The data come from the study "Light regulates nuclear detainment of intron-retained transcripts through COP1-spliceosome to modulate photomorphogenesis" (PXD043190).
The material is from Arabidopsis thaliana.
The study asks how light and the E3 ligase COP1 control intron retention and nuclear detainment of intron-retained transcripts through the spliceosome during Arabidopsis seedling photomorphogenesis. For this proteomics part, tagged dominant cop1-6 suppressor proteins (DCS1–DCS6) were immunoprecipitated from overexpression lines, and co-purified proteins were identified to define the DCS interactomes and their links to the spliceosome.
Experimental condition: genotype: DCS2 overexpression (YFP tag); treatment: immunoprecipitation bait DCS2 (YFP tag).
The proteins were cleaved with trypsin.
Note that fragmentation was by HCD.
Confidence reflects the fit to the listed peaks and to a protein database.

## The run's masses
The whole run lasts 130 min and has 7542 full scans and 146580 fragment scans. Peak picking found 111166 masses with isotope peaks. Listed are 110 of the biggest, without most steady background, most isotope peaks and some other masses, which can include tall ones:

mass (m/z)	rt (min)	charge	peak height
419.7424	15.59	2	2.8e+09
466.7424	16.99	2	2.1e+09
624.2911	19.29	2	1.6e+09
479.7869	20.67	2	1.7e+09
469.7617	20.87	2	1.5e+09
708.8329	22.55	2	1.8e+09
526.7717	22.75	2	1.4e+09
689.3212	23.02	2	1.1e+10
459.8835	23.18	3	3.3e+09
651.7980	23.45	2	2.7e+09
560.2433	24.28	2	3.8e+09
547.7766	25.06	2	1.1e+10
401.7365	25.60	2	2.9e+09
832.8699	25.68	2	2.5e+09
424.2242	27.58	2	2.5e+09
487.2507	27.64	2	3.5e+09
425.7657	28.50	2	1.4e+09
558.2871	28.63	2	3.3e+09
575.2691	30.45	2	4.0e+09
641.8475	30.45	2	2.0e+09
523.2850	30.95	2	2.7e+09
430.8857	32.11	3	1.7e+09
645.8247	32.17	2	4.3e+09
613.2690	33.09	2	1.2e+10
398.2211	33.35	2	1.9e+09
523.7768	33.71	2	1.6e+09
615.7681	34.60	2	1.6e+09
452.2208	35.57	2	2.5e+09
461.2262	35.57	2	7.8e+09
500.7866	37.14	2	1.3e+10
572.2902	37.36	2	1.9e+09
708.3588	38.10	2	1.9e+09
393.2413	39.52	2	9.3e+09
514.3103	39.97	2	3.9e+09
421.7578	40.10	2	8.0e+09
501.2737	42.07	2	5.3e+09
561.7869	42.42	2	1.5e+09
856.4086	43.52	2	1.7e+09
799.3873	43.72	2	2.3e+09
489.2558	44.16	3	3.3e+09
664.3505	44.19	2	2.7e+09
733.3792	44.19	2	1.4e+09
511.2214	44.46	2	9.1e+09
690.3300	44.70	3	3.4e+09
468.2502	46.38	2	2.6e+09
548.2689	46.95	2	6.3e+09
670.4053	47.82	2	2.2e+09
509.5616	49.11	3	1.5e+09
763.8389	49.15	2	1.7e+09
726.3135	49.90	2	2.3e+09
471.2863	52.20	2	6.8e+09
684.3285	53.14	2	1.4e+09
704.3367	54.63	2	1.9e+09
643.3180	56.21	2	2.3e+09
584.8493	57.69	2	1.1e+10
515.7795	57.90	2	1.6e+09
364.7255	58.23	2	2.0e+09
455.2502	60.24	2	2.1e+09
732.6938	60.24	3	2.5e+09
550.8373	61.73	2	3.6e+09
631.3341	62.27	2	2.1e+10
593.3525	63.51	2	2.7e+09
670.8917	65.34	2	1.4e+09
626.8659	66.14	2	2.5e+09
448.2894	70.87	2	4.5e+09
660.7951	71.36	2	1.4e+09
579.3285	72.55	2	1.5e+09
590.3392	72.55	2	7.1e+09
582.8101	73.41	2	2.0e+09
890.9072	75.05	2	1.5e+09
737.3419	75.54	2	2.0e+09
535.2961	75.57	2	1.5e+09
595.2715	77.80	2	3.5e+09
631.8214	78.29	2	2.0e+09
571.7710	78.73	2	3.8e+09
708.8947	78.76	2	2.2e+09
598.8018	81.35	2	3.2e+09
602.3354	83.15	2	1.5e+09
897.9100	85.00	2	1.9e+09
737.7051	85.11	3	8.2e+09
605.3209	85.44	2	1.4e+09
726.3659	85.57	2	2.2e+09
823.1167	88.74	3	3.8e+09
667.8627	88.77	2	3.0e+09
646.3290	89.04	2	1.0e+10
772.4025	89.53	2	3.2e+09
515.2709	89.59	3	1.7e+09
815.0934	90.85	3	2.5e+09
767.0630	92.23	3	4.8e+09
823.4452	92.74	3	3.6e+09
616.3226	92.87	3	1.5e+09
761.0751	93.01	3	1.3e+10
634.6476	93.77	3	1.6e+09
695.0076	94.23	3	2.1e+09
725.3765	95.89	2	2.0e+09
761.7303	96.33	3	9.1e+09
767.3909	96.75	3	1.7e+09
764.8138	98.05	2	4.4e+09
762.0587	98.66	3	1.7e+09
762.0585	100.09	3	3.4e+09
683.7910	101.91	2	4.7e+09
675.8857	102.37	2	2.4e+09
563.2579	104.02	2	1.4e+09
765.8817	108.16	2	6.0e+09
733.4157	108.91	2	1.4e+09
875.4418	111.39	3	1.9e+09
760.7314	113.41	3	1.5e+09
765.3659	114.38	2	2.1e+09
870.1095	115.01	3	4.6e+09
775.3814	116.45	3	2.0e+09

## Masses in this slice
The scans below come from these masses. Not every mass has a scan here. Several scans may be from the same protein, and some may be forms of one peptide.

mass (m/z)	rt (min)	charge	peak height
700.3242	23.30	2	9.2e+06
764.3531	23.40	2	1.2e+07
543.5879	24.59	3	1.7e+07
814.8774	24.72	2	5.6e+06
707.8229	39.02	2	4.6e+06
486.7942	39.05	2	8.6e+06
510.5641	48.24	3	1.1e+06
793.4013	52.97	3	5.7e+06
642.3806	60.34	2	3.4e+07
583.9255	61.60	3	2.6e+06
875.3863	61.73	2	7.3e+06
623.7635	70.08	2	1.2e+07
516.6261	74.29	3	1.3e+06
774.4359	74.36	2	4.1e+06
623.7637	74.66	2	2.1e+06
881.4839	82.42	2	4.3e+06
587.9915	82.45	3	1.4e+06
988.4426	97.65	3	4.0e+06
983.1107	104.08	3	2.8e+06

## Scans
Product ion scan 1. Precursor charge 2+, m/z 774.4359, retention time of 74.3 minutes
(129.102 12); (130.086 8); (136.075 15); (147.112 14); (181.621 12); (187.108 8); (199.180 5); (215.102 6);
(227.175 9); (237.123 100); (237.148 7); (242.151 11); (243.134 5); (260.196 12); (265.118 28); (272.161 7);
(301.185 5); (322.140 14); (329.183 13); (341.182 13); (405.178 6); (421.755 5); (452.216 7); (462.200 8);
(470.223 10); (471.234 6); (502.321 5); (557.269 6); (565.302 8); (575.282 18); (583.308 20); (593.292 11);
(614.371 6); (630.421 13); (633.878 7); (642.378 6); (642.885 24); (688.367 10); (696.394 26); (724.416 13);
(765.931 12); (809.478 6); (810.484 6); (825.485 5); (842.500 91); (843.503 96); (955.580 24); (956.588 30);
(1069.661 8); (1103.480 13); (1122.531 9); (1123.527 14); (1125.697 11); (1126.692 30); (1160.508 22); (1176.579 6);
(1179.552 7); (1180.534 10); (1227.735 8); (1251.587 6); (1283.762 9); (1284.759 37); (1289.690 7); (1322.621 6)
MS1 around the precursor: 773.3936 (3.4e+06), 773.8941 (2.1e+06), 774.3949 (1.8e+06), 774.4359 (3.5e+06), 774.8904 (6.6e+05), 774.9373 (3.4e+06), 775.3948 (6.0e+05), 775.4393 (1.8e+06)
Peak labels: 147.11 is y1; 260.20 is y2; 502.32 is y4; 630.42 is y5; 842.50 is y7; 421.76 is y7++; 955.58 is y8; 1125.70 is y10; 1283.76 is y12; 642.38 is y12++; 265.12 is b2; 322.14 is b3; 593.29 is b6; 129.10 is y1-H2O; 130.09 is y1-NH3; 825.49 is y7-NH3; 633.88 is y12-NH3++; 405.18 is b4-H2O; 462.20 is b5-H2O; 575.28 is b6-H2O; 688.37 is b7-H2O; 237.12 is a2; 565.30 is a6; 765.93 is p-NH3++; 199.18 is internal LI-CO; 227.18 is internal LI; 243.13 is internal EI; 272.16 is internal TGL; 329.18 is internal GTGL; 341.18 is internal PDK; 470.22 is internal PDKE; 583.31 is internal PDKEI; 696.39 is internal PDKEIL; 136.08 is imm(Y); 843.50 is y7 iso1
Assignment: TYGTGLIPDKEILK
Assignment confidence: 0.99
Source protein: S-adenosylmethionine synthase 2 (SAM2, P17562)

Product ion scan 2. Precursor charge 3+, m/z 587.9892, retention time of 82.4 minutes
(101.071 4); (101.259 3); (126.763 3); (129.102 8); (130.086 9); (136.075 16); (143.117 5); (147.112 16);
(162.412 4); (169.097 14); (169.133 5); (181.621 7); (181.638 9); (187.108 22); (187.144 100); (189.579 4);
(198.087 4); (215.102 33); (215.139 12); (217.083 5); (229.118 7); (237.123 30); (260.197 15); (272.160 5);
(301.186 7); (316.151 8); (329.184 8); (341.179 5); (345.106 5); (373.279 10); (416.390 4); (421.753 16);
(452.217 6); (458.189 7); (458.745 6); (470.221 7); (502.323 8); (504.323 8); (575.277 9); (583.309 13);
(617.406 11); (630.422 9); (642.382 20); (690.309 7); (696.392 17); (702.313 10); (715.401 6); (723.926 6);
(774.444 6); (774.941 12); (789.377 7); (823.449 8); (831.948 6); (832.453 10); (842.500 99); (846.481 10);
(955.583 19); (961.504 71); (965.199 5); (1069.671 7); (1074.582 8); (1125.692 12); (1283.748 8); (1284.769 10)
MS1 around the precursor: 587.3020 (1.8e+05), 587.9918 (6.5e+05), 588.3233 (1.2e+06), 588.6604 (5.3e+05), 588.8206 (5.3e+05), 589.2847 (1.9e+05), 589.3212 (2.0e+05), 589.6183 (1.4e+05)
Against scan 1, the neutral mass is about 214.09 Da heavier. The peaks in common include that scan's y4, y5, y7, y7++, y8, y10, y12 and y12++.
Peak labels: 147.11 is y1; 260.20 is y2; 373.28 is y3; 187.14 is y3++; 502.32 is y4; 630.42 is y5; 842.50 is y7; 421.75 is y7++; 955.58 is y8; 1125.69 is y10; 1283.75 is y12; 642.38 is y12++; 774.44 is y14++; 831.95 is y15++; 215.10 is b2; 316.15 is b3; 129.10 is y1-H2O; 130.09 is y1-NH3; 715.40 is y13-NH3++; 823.45 is y15-NH3++; 789.38 is b8-H2O; 187.11 is a2; 217.08 is internal DT; 272.16 is internal TGL; 329.18 is internal GTGL; 470.22 is internal PDKE; 583.31 is internal PDKEI; 696.39 is internal PDKEIL; 136.08 is imm(Y); 832.45 is y15++ iso1
Assignment: VDTYGTGLIPDKEILK
Assignment confidence: 0.99
Source protein: S-adenosylmethionine synthase 2 (SAM2, P17562)

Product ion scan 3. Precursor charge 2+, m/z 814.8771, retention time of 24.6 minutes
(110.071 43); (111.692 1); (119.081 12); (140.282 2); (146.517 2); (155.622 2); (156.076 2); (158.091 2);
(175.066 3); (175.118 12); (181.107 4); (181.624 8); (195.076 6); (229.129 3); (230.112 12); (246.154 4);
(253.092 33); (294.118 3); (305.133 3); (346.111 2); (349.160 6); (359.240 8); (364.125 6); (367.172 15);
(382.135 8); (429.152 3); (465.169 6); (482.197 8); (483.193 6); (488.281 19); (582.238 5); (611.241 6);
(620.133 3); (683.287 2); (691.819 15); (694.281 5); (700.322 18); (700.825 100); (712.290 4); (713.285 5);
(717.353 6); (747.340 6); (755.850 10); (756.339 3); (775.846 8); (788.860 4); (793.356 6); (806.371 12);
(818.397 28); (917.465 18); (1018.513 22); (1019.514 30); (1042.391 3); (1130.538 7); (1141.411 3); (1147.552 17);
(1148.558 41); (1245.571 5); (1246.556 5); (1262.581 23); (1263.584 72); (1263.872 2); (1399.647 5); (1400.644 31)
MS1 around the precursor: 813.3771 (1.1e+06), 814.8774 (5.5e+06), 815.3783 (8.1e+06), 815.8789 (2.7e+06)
Peak labels: 175.12 is y1; 246.15 is y2; 359.24 is y3; 488.28 is y4; 717.35 is y6; 818.40 is y7; 917.47 is y8; 1018.51 is y9; 1147.55 is y10; 1262.58 is y11; 1399.65 is y12; 700.32 is y12++; 230.11 is b2; 367.17 is b3; 482.20 is b4; 611.24 is b5; 712.29 is b6; 158.09 is y1-NH3; 229.13 is y2-NH3; 1130.54 is y10-NH3; 349.16 is b3-H2O; 465.17 is b4-NH3; 694.28 is b6-H2O; 806.37 is p-NH3++; 253.09 is internal HD; 364.13 is internal HDE-H2O; 382.14 is internal HDE; 110.07 is imm(H)
Assignment: TQHDETVTNDEIAR
Assignment confidence: 0.99
Source protein: S-adenosylmethionine synthase 2 (SAM2, P17562) (or a close relative)

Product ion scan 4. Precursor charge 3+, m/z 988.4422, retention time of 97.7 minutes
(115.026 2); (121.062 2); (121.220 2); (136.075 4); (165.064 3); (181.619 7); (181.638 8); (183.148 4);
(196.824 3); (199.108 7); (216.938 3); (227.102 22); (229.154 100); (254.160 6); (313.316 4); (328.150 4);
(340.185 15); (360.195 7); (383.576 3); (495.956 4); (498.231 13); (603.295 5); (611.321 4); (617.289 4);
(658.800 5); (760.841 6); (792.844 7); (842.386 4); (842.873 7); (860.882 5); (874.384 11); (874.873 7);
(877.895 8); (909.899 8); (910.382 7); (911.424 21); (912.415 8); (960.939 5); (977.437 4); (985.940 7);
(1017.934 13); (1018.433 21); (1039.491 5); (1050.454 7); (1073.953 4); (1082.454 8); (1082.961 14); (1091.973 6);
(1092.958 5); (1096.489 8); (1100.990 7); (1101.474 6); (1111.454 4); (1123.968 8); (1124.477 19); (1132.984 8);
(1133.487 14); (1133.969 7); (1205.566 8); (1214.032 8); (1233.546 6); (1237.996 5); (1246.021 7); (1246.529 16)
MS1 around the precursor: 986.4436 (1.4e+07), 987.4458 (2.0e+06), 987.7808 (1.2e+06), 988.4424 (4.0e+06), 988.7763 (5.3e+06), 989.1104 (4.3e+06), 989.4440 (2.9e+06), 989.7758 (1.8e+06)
Peak labels: 229.15 is y2; 360.20 is y3; 254.16 is b2; 498.23 is b4; 611.32 is b5; 911.42 is b9; 1039.49 is b10; 1096.49 is b11; 1233.55 is b12; 617.29 is b12++; 792.84 is b15++; 874.38 is b16++; 909.90 is b17++; 1017.93 is b19++; 1082.45 is b20++; 1132.98 is b21++; 1246.02 is b23++; 1018.43 is y18-NH3++; 1073.95 is b20-NH3++; 1123.97 is b21-H2O++; 1124.48 is b21-NH3++; 1205.57 is a12; 199.11 is internal TP; 227.10 is internal PE; 328.15 is internal ETP; 340.19 is internal PEL; 136.08 is imm(Y); 1082.96 is b20++ iso1; 1133.49 is b21++ iso1; 1246.53 is b23++ iso1
Assignment: RPEDIGAGDQGHM(+15.99)FGYATDETPELMPL
Assignment confidence: 0.99
Source protein: S-adenosylmethionine synthase 2 (SAM2, P17562)

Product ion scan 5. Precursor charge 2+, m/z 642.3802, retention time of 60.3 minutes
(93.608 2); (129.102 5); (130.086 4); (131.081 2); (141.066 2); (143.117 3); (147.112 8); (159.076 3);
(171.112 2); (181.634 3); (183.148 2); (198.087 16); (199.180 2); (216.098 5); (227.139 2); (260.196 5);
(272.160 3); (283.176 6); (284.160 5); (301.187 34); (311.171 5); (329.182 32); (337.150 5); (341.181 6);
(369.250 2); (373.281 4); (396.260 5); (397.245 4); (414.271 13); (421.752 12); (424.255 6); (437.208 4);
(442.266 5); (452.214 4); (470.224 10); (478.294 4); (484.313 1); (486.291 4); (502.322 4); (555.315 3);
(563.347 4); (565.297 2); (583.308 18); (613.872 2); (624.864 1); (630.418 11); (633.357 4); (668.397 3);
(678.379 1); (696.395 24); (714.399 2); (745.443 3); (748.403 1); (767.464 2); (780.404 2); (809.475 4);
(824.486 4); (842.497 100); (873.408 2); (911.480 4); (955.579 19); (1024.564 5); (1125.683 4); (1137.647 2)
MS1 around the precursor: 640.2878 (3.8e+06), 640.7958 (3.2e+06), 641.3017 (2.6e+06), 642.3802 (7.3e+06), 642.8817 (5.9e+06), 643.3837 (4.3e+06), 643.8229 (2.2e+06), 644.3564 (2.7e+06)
Compared with scan 1, the neutral mass is about 264.11 Da lighter. Recurring here: scan 1's y1, y2, y4, y5, y7, y7++, y8 and y10. Moved by the same mass: scan 1's b6 to 329.18 (b4 here).
Peak labels: 147.11 is y1; 260.20 is y2; 373.28 is y3; 502.32 is y4; 630.42 is y5; 745.44 is y6; 842.50 is y7; 421.75 is y7++; 955.58 is y8; 478.29 is y8++; 1125.68 is y10; 563.35 is y10++; 613.87 is y11++; 159.08 is b2; 216.10 is b3; 329.18 is b4; 442.27 is b5; 911.48 is b9; 1024.56 is b10; 1137.65 is b11; 129.10 is y1-H2O; 130.09 is y1-NH3; 484.31 is y4-H2O; 824.49 is y7-H2O; 141.07 is b2-H2O; 198.09 is b3-H2O; 311.17 is b4-H2O; 424.26 is b5-H2O; 131.08 is a2; 301.19 is a4; 414.27 is a5; 143.12 is internal GL-CO; 171.11 is internal GL; 272.16 is internal TGL; 341.18 is internal PDK; 470.22 is internal PDKE; 583.31 is internal PDKEI; 696.40 is internal PDKEIL
Assignment: GTGLIPDKEILK
Assignment confidence: 0.99
Source protein: S-adenosylmethionine synthase 2 (SAM2, P17562)

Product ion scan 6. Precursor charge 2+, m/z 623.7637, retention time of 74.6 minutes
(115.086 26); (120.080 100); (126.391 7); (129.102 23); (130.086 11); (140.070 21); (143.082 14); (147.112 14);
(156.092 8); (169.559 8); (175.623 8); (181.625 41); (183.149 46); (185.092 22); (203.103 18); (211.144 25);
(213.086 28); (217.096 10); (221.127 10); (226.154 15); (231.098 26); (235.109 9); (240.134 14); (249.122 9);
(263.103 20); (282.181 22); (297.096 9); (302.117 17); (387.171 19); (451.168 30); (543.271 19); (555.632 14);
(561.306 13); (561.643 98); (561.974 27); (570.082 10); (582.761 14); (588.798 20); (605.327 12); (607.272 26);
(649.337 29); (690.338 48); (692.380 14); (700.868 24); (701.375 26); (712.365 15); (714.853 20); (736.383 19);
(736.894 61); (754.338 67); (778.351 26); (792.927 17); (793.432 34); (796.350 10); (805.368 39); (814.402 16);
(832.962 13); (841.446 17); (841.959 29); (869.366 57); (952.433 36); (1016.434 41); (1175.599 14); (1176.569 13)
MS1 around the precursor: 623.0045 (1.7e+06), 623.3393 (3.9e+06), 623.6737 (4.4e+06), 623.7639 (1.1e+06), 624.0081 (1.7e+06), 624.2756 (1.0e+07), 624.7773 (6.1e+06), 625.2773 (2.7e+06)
Peak labels: 297.10 is y2; 451.17 is y4; 607.27 is y5; 754.34 is y6; 869.37 is y7; 1016.43 is y8; 231.10 is b2; 387.17 is y4-CH4SO; 543.27 is y5-CH4SO; 690.34 is y6-CH4SO; 805.37 is y7-CH4SO; 952.43 is y8-CH4SO; 213.09 is b2-H2O; 778.35 is b6-H2O; 203.10 is a2; 302.12 is internal PGM(+15.99); 120.08 is imm(F)
Assignment: ETFDFRPGM(+15.99)M
Assignment confidence: 0.80
Alternatives: ETFDFRPGMM(+15.99) - 0.15
Source protein: S-adenosylmethionine synthase 2 (SAM2, P17562)

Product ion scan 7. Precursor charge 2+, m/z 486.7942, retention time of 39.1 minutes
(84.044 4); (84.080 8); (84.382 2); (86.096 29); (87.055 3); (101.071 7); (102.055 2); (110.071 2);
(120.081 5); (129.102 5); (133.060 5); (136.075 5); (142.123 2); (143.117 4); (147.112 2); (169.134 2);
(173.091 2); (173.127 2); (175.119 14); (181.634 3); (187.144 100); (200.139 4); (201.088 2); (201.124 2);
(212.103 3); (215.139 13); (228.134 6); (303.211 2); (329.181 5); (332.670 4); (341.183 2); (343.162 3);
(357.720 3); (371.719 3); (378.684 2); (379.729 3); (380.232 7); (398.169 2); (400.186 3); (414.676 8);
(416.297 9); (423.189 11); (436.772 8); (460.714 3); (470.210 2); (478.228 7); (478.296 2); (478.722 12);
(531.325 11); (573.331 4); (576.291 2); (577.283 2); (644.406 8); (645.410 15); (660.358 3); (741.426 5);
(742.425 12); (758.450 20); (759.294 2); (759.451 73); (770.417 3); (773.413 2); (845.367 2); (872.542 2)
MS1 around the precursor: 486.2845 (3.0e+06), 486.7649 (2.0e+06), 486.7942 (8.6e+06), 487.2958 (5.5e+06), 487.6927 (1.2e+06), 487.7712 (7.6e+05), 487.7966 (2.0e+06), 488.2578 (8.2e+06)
Peak labels: 175.12 is y1; 303.21 is y2; 416.30 is y3; 531.33 is y4; 644.41 is y5; 758.45 is y6; 379.73 is y6++; 215.14 is b2; 329.18 is b3; 741.43 is y6-NH3; 187.14 is a2; 200.14 is internal IN-CO; 228.13 is internal IN; 343.16 is internal NLD; 84.08 is imm(K-NH3); 86.10 is imm(L/I); 87.06 is imm(N)
Assignment: TINLDLKR
Assignment confidence: 0.99
Source protein: S-adenosylmethionine synthase 2 (SAM2, P17562) (or a close relative)

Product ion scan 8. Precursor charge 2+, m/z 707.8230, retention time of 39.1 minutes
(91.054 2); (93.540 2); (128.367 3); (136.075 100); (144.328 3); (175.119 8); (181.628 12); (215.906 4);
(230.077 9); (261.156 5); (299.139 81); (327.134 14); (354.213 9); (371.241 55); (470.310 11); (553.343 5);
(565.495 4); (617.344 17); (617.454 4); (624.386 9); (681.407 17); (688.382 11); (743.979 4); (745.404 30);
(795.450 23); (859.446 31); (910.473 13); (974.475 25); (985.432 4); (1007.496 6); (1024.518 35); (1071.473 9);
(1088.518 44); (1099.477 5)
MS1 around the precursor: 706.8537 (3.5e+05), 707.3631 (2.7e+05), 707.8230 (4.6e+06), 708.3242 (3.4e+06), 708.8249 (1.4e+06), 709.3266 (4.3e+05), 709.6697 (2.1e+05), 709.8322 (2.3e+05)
Peak labels: 175.12 is y1; 371.24 is y3; 470.31 is y4; 617.34 is y5; 688.38 is y6; 745.40 is y7; 859.45 is y8; 974.48 is y9; 1088.52 is y10; 327.13 is b2; 354.21 is y3-NH3; 553.34 is y5-CH4SO; 624.39 is y6-CH4SO; 681.41 is y7-CH4SO; 795.45 is y8-CH4SO; 910.47 is y9-CH4SO; 1024.52 is y10-CH4SO; 299.14 is a2; 230.08 is internal ND; 136.08 is imm(Y)
Assignment: YYNDNGAM(+15.99)VPVR
Assignment confidence: 0.99
Source protein: S-adenosylmethionine synthase 2 (SAM2, P17562)

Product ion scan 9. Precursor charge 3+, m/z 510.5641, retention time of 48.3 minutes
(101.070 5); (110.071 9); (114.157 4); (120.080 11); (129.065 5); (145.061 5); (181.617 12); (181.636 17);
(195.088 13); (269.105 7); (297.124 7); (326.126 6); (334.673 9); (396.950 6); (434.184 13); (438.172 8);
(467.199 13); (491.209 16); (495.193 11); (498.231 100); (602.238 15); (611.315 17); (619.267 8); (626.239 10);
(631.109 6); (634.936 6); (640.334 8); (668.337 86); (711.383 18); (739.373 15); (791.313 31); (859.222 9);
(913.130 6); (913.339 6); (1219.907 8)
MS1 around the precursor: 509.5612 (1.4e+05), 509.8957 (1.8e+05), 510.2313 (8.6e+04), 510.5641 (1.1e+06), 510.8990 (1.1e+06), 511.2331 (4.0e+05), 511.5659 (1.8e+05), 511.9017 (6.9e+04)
Peak labels: 297.12 is y2; 434.18 is y3; 491.21 is y4; 619.27 is y5; 791.31 is y7; 498.23 is b4; 611.32 is b5; 668.34 is b6; 334.67 is b6++; 739.37 is b7; 602.24 is y5-NH3; 711.38 is a7; 129.07 is internal GA; 195.09 is internal GH; 269.11 is internal HM; 326.13 is internal GHM; 438.17 is internal DQGH; 101.07 is imm(Q); 110.07 is imm(H); 120.08 is imm(F)
Assignment: RPEDIGAGDQGHMF
Assignment confidence: 0.99
Source protein: S-adenosylmethionine synthase 2 (SAM2, P17562)

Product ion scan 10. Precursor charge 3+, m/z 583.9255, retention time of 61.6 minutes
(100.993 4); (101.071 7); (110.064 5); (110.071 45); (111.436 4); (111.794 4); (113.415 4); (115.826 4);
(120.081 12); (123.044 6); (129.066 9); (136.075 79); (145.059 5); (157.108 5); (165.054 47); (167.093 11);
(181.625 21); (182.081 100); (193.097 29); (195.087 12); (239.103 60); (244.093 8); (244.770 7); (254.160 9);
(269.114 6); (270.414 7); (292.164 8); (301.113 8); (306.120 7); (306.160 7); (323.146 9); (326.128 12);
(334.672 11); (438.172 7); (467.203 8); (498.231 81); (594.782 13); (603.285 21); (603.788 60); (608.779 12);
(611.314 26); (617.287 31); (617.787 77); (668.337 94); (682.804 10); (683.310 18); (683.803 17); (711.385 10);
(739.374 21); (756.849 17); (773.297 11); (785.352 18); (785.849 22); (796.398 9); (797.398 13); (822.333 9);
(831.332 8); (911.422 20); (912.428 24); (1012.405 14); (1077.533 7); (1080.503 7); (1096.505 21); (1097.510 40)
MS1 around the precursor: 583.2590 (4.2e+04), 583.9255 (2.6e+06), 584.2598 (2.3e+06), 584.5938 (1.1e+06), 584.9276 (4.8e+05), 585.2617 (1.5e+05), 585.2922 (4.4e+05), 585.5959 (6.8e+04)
Compared with scan 9, the neutral mass is about 220.08 Da heavier. Shared peaks include scan 9's b4, b5, b6, b6++ and b7.
Peak labels: 182.08 is y1; 239.10 is y2; 254.16 is b2; 498.23 is b4; 611.31 is b5; 306.16 is b5++; 668.34 is b6; 334.67 is b6++; 739.37 is b7; 796.40 is b8; 911.42 is b9; 1096.51 is b11; 617.29 is b12++; 682.80 is b13++; 129.07 is internal GA; 167.09 is internal GH-CO; 195.09 is internal GH; 244.09 is internal DQ; 301.11 is internal GDQ; 323.15 is internal QGH; 326.13 is internal GHM; 438.17 is internal DQGH; 101.07 is imm(Q); 110.07 is imm(H); 120.08 is imm(F); 136.08 is imm(Y)
Assignment: RPEDIGAGDQGHMFGY
Assignment confidence: 0.99
Source protein: S-adenosylmethionine synthase 2 (SAM2, P17562)

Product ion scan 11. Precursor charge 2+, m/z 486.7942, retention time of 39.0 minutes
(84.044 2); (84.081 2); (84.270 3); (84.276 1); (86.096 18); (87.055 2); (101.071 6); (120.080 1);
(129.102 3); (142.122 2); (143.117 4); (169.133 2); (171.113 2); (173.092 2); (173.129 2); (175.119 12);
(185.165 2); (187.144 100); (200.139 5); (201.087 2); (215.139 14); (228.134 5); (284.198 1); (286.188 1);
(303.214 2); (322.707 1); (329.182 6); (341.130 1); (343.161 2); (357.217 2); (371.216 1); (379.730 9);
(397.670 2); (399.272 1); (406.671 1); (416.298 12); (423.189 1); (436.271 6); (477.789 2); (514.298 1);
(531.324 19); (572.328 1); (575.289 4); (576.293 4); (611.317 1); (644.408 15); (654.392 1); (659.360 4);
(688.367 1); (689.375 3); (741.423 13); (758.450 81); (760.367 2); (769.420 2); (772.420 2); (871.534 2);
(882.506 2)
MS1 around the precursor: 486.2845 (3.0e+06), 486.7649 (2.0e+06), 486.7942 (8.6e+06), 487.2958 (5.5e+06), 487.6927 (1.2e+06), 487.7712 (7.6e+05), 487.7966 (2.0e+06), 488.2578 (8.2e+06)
Same precursor as scan 7 and at about the same time. Recurring here: scan 7's b3, y1, y2, y3, y4, y5, y6 and y6++.
Peak labels: 175.12 is y1; 303.21 is y2; 416.30 is y3; 531.32 is y4; 644.41 is y5; 322.71 is y5++; 758.45 is y6; 379.73 is y6++; 871.53 is y7; 436.27 is y7++; 215.14 is b2; 329.18 is b3; 286.19 is y2-NH3; 399.27 is y3-NH3; 514.30 is y4-NH3; 741.42 is y6-NH3; 371.22 is y6-NH3++; 187.14 is a2; 477.79 is p-H2O++; 200.14 is internal IN-CO; 228.13 is internal IN; 343.16 is internal NLD; 84.08 is imm(K-NH3); 86.10 is imm(L/I); 87.06 is imm(N)
Assignment: TINLDLKR
Assignment confidence: 0.99
Source protein: S-adenosylmethionine synthase 2 (SAM2, P17562) (or a close relative)

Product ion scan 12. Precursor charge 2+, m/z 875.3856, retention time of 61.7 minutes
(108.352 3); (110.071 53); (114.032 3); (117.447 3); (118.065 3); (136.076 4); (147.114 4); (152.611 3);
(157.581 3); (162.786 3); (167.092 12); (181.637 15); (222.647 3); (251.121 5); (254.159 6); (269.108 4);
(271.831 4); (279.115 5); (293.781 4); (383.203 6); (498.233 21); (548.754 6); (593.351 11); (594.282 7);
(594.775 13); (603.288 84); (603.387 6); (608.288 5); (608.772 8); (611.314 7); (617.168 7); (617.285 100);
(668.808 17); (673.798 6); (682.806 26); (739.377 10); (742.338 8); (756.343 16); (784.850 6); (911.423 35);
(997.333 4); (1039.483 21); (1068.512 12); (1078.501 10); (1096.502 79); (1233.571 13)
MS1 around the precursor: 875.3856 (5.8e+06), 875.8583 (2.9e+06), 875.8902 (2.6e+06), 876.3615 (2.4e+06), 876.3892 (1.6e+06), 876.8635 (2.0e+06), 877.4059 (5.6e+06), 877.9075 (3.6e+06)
The same neutral mass as scan 10, in a different charge state and at about the same time. The peaks in common include scan 10's b2, b4, b5, b7, b9, b11, b12++ and b13++.
Peak labels: 254.16 is b2; 383.20 is b3; 498.23 is b4; 611.31 is b5; 739.38 is b7; 911.42 is b9; 1039.48 is b10; 1096.50 is b11; 548.75 is b11++; 1233.57 is b12; 617.29 is b12++; 682.81 is b13++; 756.34 is b14++; 784.85 is b15++; 594.28 is b5-NH3; 1078.50 is b11-H2O; 608.29 is b12-H2O++; 608.77 is b12-NH3++; 673.80 is b13-H2O++; 1068.51 is a11; 251.12 is internal MF-CO; 269.11 is internal HM; 279.12 is internal MF; 110.07 is imm(H); 136.08 is imm(Y)
Assignment: RPEDIGAGDQGHMFGY
Assignment confidence: 0.99
Source protein: S-adenosylmethionine synthase 2 (SAM2, P17562)

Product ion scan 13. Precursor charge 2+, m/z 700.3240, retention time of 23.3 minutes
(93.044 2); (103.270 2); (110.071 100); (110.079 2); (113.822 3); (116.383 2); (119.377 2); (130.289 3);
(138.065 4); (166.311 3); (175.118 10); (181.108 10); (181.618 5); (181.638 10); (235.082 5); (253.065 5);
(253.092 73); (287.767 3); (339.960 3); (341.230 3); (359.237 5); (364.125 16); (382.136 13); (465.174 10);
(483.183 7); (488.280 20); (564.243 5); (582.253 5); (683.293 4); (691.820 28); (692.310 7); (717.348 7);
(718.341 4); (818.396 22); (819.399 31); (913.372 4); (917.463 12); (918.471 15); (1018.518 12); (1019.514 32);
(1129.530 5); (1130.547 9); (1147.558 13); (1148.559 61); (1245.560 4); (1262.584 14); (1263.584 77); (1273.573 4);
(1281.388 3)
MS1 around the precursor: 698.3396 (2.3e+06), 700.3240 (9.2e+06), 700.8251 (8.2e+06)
Against scan 3, this peptide measures about 229.11 Da lighter. The peaks in common include scan 3's y3, y4, y6, y7, y8, y9, y10 and y11. Moved by the same mass: scan 3's b4 to 253.09 (b2 here), b5 to 382.14 (b3 here), b6 to 483.18 (b4 here).
Peak labels: 175.12 is y1; 359.24 is y3; 488.28 is y4; 717.35 is y6; 818.40 is y7; 917.46 is y8; 1018.52 is y9; 1147.56 is y10; 1262.58 is y11; 253.09 is b2; 382.14 is b3; 483.18 is b4; 582.25 is b5; 683.29 is b6; 341.23 is y3-H2O; 1129.53 is y10-H2O; 1130.55 is y10-NH3; 1245.56 is y11-NH3; 235.08 is b2-H2O; 364.13 is b3-H2O; 465.17 is b4-H2O; 564.24 is b5-H2O; 691.82 is p-NH3++; 110.07 is imm(H)
Assignment: HDETVTNDEIAR
Assignment confidence: 0.99
Source protein: S-adenosylmethionine synthase 2 (SAM2, P17562) (or a close relative)

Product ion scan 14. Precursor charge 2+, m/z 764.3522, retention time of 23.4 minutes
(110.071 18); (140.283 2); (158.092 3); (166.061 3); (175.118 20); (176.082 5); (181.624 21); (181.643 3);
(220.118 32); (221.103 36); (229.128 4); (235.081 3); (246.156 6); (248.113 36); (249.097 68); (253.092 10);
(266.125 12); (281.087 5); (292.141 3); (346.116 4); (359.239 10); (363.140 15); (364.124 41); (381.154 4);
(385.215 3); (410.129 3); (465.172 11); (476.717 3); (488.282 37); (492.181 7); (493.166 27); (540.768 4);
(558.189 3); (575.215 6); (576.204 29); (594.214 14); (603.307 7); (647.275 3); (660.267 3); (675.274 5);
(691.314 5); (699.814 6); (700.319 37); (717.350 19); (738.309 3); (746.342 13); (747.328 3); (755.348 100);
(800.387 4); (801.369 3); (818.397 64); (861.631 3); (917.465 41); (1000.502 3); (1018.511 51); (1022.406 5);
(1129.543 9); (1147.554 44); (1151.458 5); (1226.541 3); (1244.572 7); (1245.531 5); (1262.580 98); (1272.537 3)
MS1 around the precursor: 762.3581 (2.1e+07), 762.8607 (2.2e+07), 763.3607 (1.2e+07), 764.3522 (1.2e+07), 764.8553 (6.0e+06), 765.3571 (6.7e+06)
Relative to scan 3, the neutral mass is about 101.05 Da lighter. The peaks in common include that scan's y4, y6, y7, y8, y9, y10, y11 and y12++. Moved by the same mass: scan 3's b3 to 266.13 (b2 here), b4 to 381.15 (b3 here).
Peak labels: 175.12 is y1; 246.16 is y2; 359.24 is y3; 488.28 is y4; 603.31 is y5; 717.35 is y6; 818.40 is y7; 917.47 is y8; 1018.51 is y9; 1147.55 is y10; 1262.58 is y11; 700.32 is y12++; 266.13 is b2; 381.15 is b3; 158.09 is y1-NH3; 229.13 is y2-NH3; 800.39 is y7-H2O; 801.37 is y7-NH3; 1000.50 is y9-H2O; 1129.54 is y10-H2O; 1244.57 is y11-H2O; 691.31 is y12-H2O++; 248.11 is b2-H2O; 249.10 is b2-NH3; 363.14 is b3-H2O; 364.12 is b3-NH3; 492.18 is b4-H2O; 493.17 is b4-NH3; 594.21 is b5-NH3; 1022.41 is b9-H2O; 1151.46 is b10-H2O; 755.35 is p-H2O++; 253.09 is internal HD; 110.07 is imm(H)
Assignment: QHDETVTNDEIAR
Assignment confidence: 0.99
Source protein: S-adenosylmethionine synthase 2 (SAM2, P17562) (or a close relative)

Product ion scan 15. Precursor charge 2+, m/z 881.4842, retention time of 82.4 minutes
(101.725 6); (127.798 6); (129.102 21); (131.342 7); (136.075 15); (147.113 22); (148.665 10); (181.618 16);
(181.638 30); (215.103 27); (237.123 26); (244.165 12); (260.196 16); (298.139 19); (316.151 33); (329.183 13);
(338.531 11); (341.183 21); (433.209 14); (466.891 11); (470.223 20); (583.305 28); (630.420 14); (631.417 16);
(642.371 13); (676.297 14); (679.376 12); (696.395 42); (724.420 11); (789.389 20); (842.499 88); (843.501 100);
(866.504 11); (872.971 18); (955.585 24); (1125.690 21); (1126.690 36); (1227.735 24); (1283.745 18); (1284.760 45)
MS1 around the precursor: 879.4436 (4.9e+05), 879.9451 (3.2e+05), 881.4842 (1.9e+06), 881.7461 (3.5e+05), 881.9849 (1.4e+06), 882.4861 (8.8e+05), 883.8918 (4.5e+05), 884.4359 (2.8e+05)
Same neutral mass as scan 2, in a different charge state and at about the same time. Recurring here: that scan's b3, y1, y2, y5, y7, y8, y10 and y12.
Peak labels: 147.11 is y1; 260.20 is y2; 630.42 is y5; 842.50 is y7; 955.59 is y8; 1125.69 is y10; 1283.75 is y12; 215.10 is b2; 316.15 is b3; 129.10 is y1-H2O; 298.14 is b3-H2O; 676.30 is b7-H2O; 789.39 is b8-H2O; 872.97 is p-NH3++; 329.18 is internal GTGL; 341.18 is internal PDK; 470.22 is internal PDKE; 583.31 is internal PDKEI; 696.40 is internal PDKEIL; 136.08 is imm(Y)
Assignment: VDTYGTGLIPDKEILK
Assignment confidence: 0.99
Source protein: S-adenosylmethionine synthase 2 (SAM2, P17562)

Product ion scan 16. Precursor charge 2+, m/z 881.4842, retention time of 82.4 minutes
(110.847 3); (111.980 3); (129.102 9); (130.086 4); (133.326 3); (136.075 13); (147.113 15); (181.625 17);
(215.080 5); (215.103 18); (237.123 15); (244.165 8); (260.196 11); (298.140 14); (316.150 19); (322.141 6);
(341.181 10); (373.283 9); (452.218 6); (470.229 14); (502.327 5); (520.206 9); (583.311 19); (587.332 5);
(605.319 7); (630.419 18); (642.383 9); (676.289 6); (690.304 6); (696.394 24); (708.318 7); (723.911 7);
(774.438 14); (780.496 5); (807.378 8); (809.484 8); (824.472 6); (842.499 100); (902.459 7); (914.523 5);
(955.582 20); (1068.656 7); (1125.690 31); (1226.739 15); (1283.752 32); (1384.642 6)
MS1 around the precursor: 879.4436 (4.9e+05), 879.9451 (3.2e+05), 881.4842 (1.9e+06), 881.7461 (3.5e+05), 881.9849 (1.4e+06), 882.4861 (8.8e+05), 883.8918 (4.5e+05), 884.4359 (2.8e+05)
Same precursor as scan 15 and at about the same time. Recurring here: that scan's b3, y1, y2, y5, y7, y8, y10 and y12.
Peak labels: 147.11 is y1; 260.20 is y2; 373.28 is y3; 502.33 is y4; 630.42 is y5; 842.50 is y7; 955.58 is y8; 1068.66 is y9; 1125.69 is y10; 1226.74 is y11; 1283.75 is y12; 642.38 is y12++; 723.91 is y13++; 774.44 is y14++; 215.10 is b2; 316.15 is b3; 129.10 is y1-H2O; 130.09 is y1-NH3; 298.14 is b3-H2O; 676.29 is b7-H2O; 902.46 is b9-H2O; 322.14 is internal TYG; 341.18 is internal PDK; 583.31 is internal PDKEI; 696.39 is internal PDKEIL; 136.08 is imm(Y)
Assignment: VDTYGTGLIPDKEILK
Assignment confidence: 0.99
Source protein: S-adenosylmethionine synthase 2 (SAM2, P17562)

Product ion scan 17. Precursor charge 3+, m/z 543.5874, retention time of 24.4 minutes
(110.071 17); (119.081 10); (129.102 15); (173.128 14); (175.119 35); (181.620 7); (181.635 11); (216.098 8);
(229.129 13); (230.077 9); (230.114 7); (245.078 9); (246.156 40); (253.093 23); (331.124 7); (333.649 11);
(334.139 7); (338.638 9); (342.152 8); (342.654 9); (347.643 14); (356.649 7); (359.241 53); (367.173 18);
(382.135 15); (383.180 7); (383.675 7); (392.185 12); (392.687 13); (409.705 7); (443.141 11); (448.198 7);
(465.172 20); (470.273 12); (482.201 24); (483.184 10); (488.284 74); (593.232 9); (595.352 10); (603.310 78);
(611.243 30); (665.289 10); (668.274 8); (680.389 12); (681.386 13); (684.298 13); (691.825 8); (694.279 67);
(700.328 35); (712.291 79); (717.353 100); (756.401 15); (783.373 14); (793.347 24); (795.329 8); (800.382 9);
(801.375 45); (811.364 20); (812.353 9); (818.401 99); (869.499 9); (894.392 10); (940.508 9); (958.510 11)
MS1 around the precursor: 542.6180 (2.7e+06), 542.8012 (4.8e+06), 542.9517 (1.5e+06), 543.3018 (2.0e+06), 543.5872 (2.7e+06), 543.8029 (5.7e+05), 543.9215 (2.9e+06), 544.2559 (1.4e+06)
The same neutral mass as scan 3, in a different charge state and at about the same time. The peaks in common include that scan's b6, y1, y2, y3, y4, y6, y7 and y12++.
Peak labels: 175.12 is y1; 246.16 is y2; 359.24 is y3; 488.28 is y4; 603.31 is y5; 717.35 is y6; 818.40 is y7; 409.71 is y7++; 700.33 is y12++; 230.11 is b2; 367.17 is b3; 482.20 is b4; 611.24 is b5; 712.29 is b6; 356.65 is b6++; 811.36 is b7; 229.13 is y2-NH3; 470.27 is y4-H2O; 801.38 is y7-NH3; 465.17 is b4-NH3; 593.23 is b5-H2O; 694.28 is b6-H2O; 347.64 is b6-H2O++; 793.35 is b7-H2O; 894.39 is b8-H2O; 448.20 is b8-NH3++; 684.30 is a6; 216.10 is internal TN; 230.08 is internal ND; 245.08 is internal DE; 253.09 is internal HD; 331.12 is internal TND; 382.14 is internal HDE; 483.18 is internal HDET; 110.07 is imm(H)
Assignment: TQHDETVTNDEIAR
Assignment confidence: 0.99
Source protein: S-adenosylmethionine synthase 2 (SAM2, P17562) (or a close relative)

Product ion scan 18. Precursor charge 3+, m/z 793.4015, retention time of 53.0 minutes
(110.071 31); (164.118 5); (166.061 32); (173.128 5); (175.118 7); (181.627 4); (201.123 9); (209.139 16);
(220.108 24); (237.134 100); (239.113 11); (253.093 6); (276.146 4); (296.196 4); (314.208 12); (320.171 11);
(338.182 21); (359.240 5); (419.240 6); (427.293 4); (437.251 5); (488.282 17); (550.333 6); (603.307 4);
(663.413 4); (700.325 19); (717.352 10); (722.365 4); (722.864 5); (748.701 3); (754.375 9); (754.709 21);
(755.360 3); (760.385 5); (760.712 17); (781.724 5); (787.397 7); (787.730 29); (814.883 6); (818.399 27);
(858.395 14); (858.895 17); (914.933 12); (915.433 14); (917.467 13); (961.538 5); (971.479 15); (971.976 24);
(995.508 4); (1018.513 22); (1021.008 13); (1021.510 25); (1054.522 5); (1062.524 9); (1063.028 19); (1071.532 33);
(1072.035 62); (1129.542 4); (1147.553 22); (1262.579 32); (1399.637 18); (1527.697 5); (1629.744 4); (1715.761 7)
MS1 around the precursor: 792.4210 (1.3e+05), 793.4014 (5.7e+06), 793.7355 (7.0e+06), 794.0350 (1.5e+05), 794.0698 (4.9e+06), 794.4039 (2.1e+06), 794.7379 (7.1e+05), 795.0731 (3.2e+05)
Relative to scan 17, the neutral mass is about 749.44 Da heavier. Recurring here: that scan's y1, y3, y4, y5, y6, y7 and y12++.
Peak labels: 175.12 is y1; 359.24 is y3; 488.28 is y4; 603.31 is y5; 717.35 is y6; 818.40 is y7; 917.47 is y8; 1018.51 is y9; 1147.55 is y10; 1262.58 is y11; 1399.64 is y12; 700.33 is y12++; 1527.70 is y13; 814.88 is y14++; 1715.76 is y15; 858.40 is y15++; 914.93 is y16++; 971.48 is y17++; 1021.01 is y18++; 1071.53 is y19++; 237.13 is b2; 338.18 is b3; 437.25 is b4; 550.33 is b5; 663.41 is b6; 1129.54 is y10-H2O; 1062.52 is y19-H2O++; 1063.03 is y19-NH3++; 320.17 is b3-H2O; 419.24 is b4-H2O; 961.54 is b9-H2O; 722.37 is b13-H2O++; 722.86 is b13-NH3++; 209.14 is a2; 787.40 is p-H2O+++; 787.73 is p-NH3+++; 173.13 is internal TV-CO; 201.12 is internal TV; 239.11 is internal HT; 253.09 is internal HD; 296.20 is internal TVL-H2O; 314.21 is internal TVL; 427.29 is internal TVLI; 110.07 is imm(H); 858.90 is y15++ iso1; 915.43 is y16++ iso1; 971.98 is y17++ iso1; 1021.51 is y18++ iso1; 1072.04 is y19++ iso1
Assignment: VHTVLISTQHDETVTNDEIAR
Assignment confidence: 0.99
Source protein: S-adenosylmethionine synthase 2 (SAM2, P17562) (or a close relative)

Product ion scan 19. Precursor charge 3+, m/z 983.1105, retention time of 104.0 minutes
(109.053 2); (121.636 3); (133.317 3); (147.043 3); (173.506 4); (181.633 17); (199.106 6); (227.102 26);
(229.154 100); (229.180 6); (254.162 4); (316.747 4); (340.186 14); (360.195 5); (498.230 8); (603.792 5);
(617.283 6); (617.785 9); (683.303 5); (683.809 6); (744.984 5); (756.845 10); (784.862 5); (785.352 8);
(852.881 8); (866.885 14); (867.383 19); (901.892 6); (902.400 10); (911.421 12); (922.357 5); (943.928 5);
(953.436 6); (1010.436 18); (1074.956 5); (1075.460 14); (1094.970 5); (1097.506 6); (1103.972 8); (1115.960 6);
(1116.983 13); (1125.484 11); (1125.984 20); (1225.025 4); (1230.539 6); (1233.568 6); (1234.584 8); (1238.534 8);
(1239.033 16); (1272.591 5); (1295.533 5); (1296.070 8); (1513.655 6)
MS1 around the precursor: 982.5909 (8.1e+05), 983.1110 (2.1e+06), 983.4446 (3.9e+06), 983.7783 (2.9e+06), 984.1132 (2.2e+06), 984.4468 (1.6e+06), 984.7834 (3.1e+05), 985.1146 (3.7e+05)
Against scan 4, this peptide measures about 16.00 Da lighter. The peaks in common include that scan's b2, b4, b9, b12, b12++, y2 and y3. Moved by the same mass, divided by the ion's charge: scan 4's b17++ to 901.89.
Peak labels: 229.15 is y2; 360.20 is y3; 254.16 is b2; 498.23 is b4; 911.42 is b9; 1233.57 is b12; 617.28 is b12++; 901.89 is b17++; 1010.44 is y18-NH3++; 340.19 is internal PEL; 617.79 is b12++ iso1; 902.40 is b17++ iso1
Assignment: RPEDIGAGDQGHMFGYATDETPELMPL
Assignment confidence: 0.90
Source protein: S-adenosylmethionine synthase 2 (SAM2, P17562)

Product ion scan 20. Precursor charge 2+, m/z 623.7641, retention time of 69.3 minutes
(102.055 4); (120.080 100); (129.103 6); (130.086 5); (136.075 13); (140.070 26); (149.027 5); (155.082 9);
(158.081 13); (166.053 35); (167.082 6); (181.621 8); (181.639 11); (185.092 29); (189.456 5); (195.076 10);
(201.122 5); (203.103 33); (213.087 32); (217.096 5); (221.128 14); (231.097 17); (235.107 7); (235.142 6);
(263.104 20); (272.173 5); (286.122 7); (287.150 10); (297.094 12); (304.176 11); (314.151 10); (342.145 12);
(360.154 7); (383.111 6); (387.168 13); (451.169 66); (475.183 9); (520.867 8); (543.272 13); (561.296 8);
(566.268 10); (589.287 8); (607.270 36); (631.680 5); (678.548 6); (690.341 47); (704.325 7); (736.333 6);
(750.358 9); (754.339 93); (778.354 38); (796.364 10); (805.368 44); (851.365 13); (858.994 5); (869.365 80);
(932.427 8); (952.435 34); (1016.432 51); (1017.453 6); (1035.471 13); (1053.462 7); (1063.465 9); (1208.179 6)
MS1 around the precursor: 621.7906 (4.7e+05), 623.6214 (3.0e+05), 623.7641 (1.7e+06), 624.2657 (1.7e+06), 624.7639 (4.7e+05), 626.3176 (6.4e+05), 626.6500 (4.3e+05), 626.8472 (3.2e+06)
Peak labels: 166.05 is y1; 297.09 is y2; 451.17 is y4; 607.27 is y5; 754.34 is y6; 869.37 is y7; 1016.43 is y8; 231.10 is b2; 796.36 is b6; 387.17 is y4-CH4SO; 543.27 is y5-CH4SO; 690.34 is y6-CH4SO; 805.37 is y7-CH4SO; 952.44 is y8-CH4SO; 213.09 is b2-H2O; 360.15 is b3-H2O; 475.18 is b4-H2O; 778.35 is b6-H2O; 932.43 is b8-H2O; 1063.47 is b9-H2O; 102.06 is a1; 203.10 is a2; 155.08 is internal PG; 235.11 is internal FD-CO; 263.10 is internal FD; 286.12 is internal PGM; 304.18 is internal FR; 120.08 is imm(F)
Assignment: ETFDFRPGMM(+15.99)
Assignment confidence: 0.99
Source protein: S-adenosylmethionine synthase 2 (SAM2, P17562)

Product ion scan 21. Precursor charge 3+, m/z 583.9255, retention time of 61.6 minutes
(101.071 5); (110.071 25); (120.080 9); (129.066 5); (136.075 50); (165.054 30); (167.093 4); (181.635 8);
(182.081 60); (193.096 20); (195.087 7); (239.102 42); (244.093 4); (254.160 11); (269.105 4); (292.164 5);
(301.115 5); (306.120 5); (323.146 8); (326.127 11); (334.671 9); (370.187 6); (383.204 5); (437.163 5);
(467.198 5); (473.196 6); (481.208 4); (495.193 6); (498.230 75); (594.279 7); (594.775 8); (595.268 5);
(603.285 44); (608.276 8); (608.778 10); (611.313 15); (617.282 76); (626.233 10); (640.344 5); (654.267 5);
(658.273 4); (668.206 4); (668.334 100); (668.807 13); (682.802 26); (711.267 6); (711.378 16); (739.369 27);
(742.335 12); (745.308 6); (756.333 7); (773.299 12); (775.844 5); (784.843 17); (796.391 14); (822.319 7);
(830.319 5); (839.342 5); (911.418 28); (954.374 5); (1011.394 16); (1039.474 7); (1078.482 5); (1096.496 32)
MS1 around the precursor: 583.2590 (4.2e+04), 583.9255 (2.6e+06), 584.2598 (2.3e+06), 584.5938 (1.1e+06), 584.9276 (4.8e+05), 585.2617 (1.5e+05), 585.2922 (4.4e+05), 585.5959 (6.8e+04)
Same precursor as scan 10 and at about the same time. Shared peaks include that scan's b7, b8, b9, b11, b12++, b13++, y1 and y2.
Peak labels: 182.08 is y1; 239.10 is y2; 654.27 is y5; 839.34 is y7; 954.37 is y8; 1011.39 is y9; 254.16 is b2; 383.20 is b3; 498.23 is b4; 611.31 is b5; 668.33 is b6; 334.67 is b6++; 739.37 is b7; 370.19 is b7++; 796.39 is b8; 911.42 is b9; 1039.47 is b10; 1096.50 is b11; 617.28 is b12++; 682.80 is b13++; 756.33 is b14++; 784.84 is b15++; 822.32 is y7-NH3; 481.21 is b4-NH3; 594.28 is b5-NH3; 1078.48 is b11-H2O; 608.28 is b12-H2O++; 775.84 is b15-H2O++; 711.38 is a7; 129.07 is internal GA; 167.09 is internal GH-CO; 195.09 is internal GH; 244.09 is internal DQ; 269.11 is internal HM; 301.12 is internal GDQ; 323.15 is internal QGH; 326.13 is internal GHM; 473.20 is internal GHMF; 101.07 is imm(Q); 110.07 is imm(H); 120.08 is imm(F); 136.08 is imm(Y); 608.78 is b12-H2O++ iso1
Assignment: RPEDIGAGDQGHMFGY
Assignment confidence: 0.99
Source protein: S-adenosylmethionine synthase 2 (SAM2, P17562)

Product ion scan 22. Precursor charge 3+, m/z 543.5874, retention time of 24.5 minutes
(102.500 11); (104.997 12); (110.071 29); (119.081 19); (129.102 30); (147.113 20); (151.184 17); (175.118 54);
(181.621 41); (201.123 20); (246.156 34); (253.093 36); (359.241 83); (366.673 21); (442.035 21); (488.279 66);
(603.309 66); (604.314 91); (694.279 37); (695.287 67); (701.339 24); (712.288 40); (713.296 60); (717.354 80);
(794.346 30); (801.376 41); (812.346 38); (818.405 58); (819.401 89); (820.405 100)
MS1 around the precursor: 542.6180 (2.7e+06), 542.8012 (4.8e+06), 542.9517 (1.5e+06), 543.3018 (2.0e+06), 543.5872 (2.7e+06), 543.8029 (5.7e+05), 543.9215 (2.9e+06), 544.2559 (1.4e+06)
The same precursor as scan 17 and at about the same time. Recurring here: scan 17's b6, y1, y2, y3, y4, y5, y6 and y7.
Peak labels: 175.12 is y1; 246.16 is y2; 359.24 is y3; 488.28 is y4; 603.31 is y5; 717.35 is y6; 818.41 is y7; 712.29 is b6; 801.38 is y7-NH3; 694.28 is b6-H2O; 201.12 is internal TV; 253.09 is internal HD; 110.07 is imm(H)
Assignment: TQHDETVTNDEIAR
Assignment confidence: 0.99
Source protein: S-adenosylmethionine synthase 2 (SAM2, P17562) (or a close relative)

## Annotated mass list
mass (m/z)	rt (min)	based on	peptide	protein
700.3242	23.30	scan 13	HDETVTNDEIAR	SAM2 (or a close relative)
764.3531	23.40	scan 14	QHDETVTNDEIAR	SAM2 (or a close relative)
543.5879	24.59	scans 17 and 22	TQHDETVTNDEIAR	SAM2 (or a close relative)
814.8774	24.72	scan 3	TQHDETVTNDEIAR	SAM2 (or a close relative)
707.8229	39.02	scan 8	YYNDNGAM(+15.99)VPVR	SAM2
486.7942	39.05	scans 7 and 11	TINLDLKR	SAM2 (or a close relative)
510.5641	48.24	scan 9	RPEDIGAGDQGHMF	SAM2
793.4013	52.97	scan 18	VHTVLISTQHDETVTNDEIAR	SAM2 (or a close relative)
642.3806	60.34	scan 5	GTGLIPDKEILK	SAM2
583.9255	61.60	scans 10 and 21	RPEDIGAGDQGHMFGY	SAM2
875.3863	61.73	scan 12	RPEDIGAGDQGHMFGY	SAM2
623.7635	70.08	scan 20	ETFDFRPGMM(+15.99)	SAM2
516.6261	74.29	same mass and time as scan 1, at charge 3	TYGTGLIPDKEILK	SAM2
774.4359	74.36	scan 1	TYGTGLIPDKEILK	SAM2
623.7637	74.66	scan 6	ETFDFRPGM(+15.99)M (site uncertain)	SAM2
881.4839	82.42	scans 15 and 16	VDTYGTGLIPDKEILK	SAM2
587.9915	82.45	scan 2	VDTYGTGLIPDKEILK	SAM2
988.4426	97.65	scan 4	RPEDIGAGDQGHM(+15.99)FGYATDETPELMPL	SAM2
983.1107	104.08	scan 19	RPEDIGAGDQGHMFGYATDETPELMPL	SAM2

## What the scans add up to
- Scans 1, 2, 3, 4, 5, 6, 7, 8, 9, 10, 11, 12, 13, 14, 15, 16, 17, 18, 19, 20, 21 and 22: 13 peptides of S-adenosylmethionine synthase 2 (SAM2, P17562). These scans cover residues 114-140, 176-208, 320-335 and 339-356 of its 393 residues. 5 of the peptides could also come from a close relative.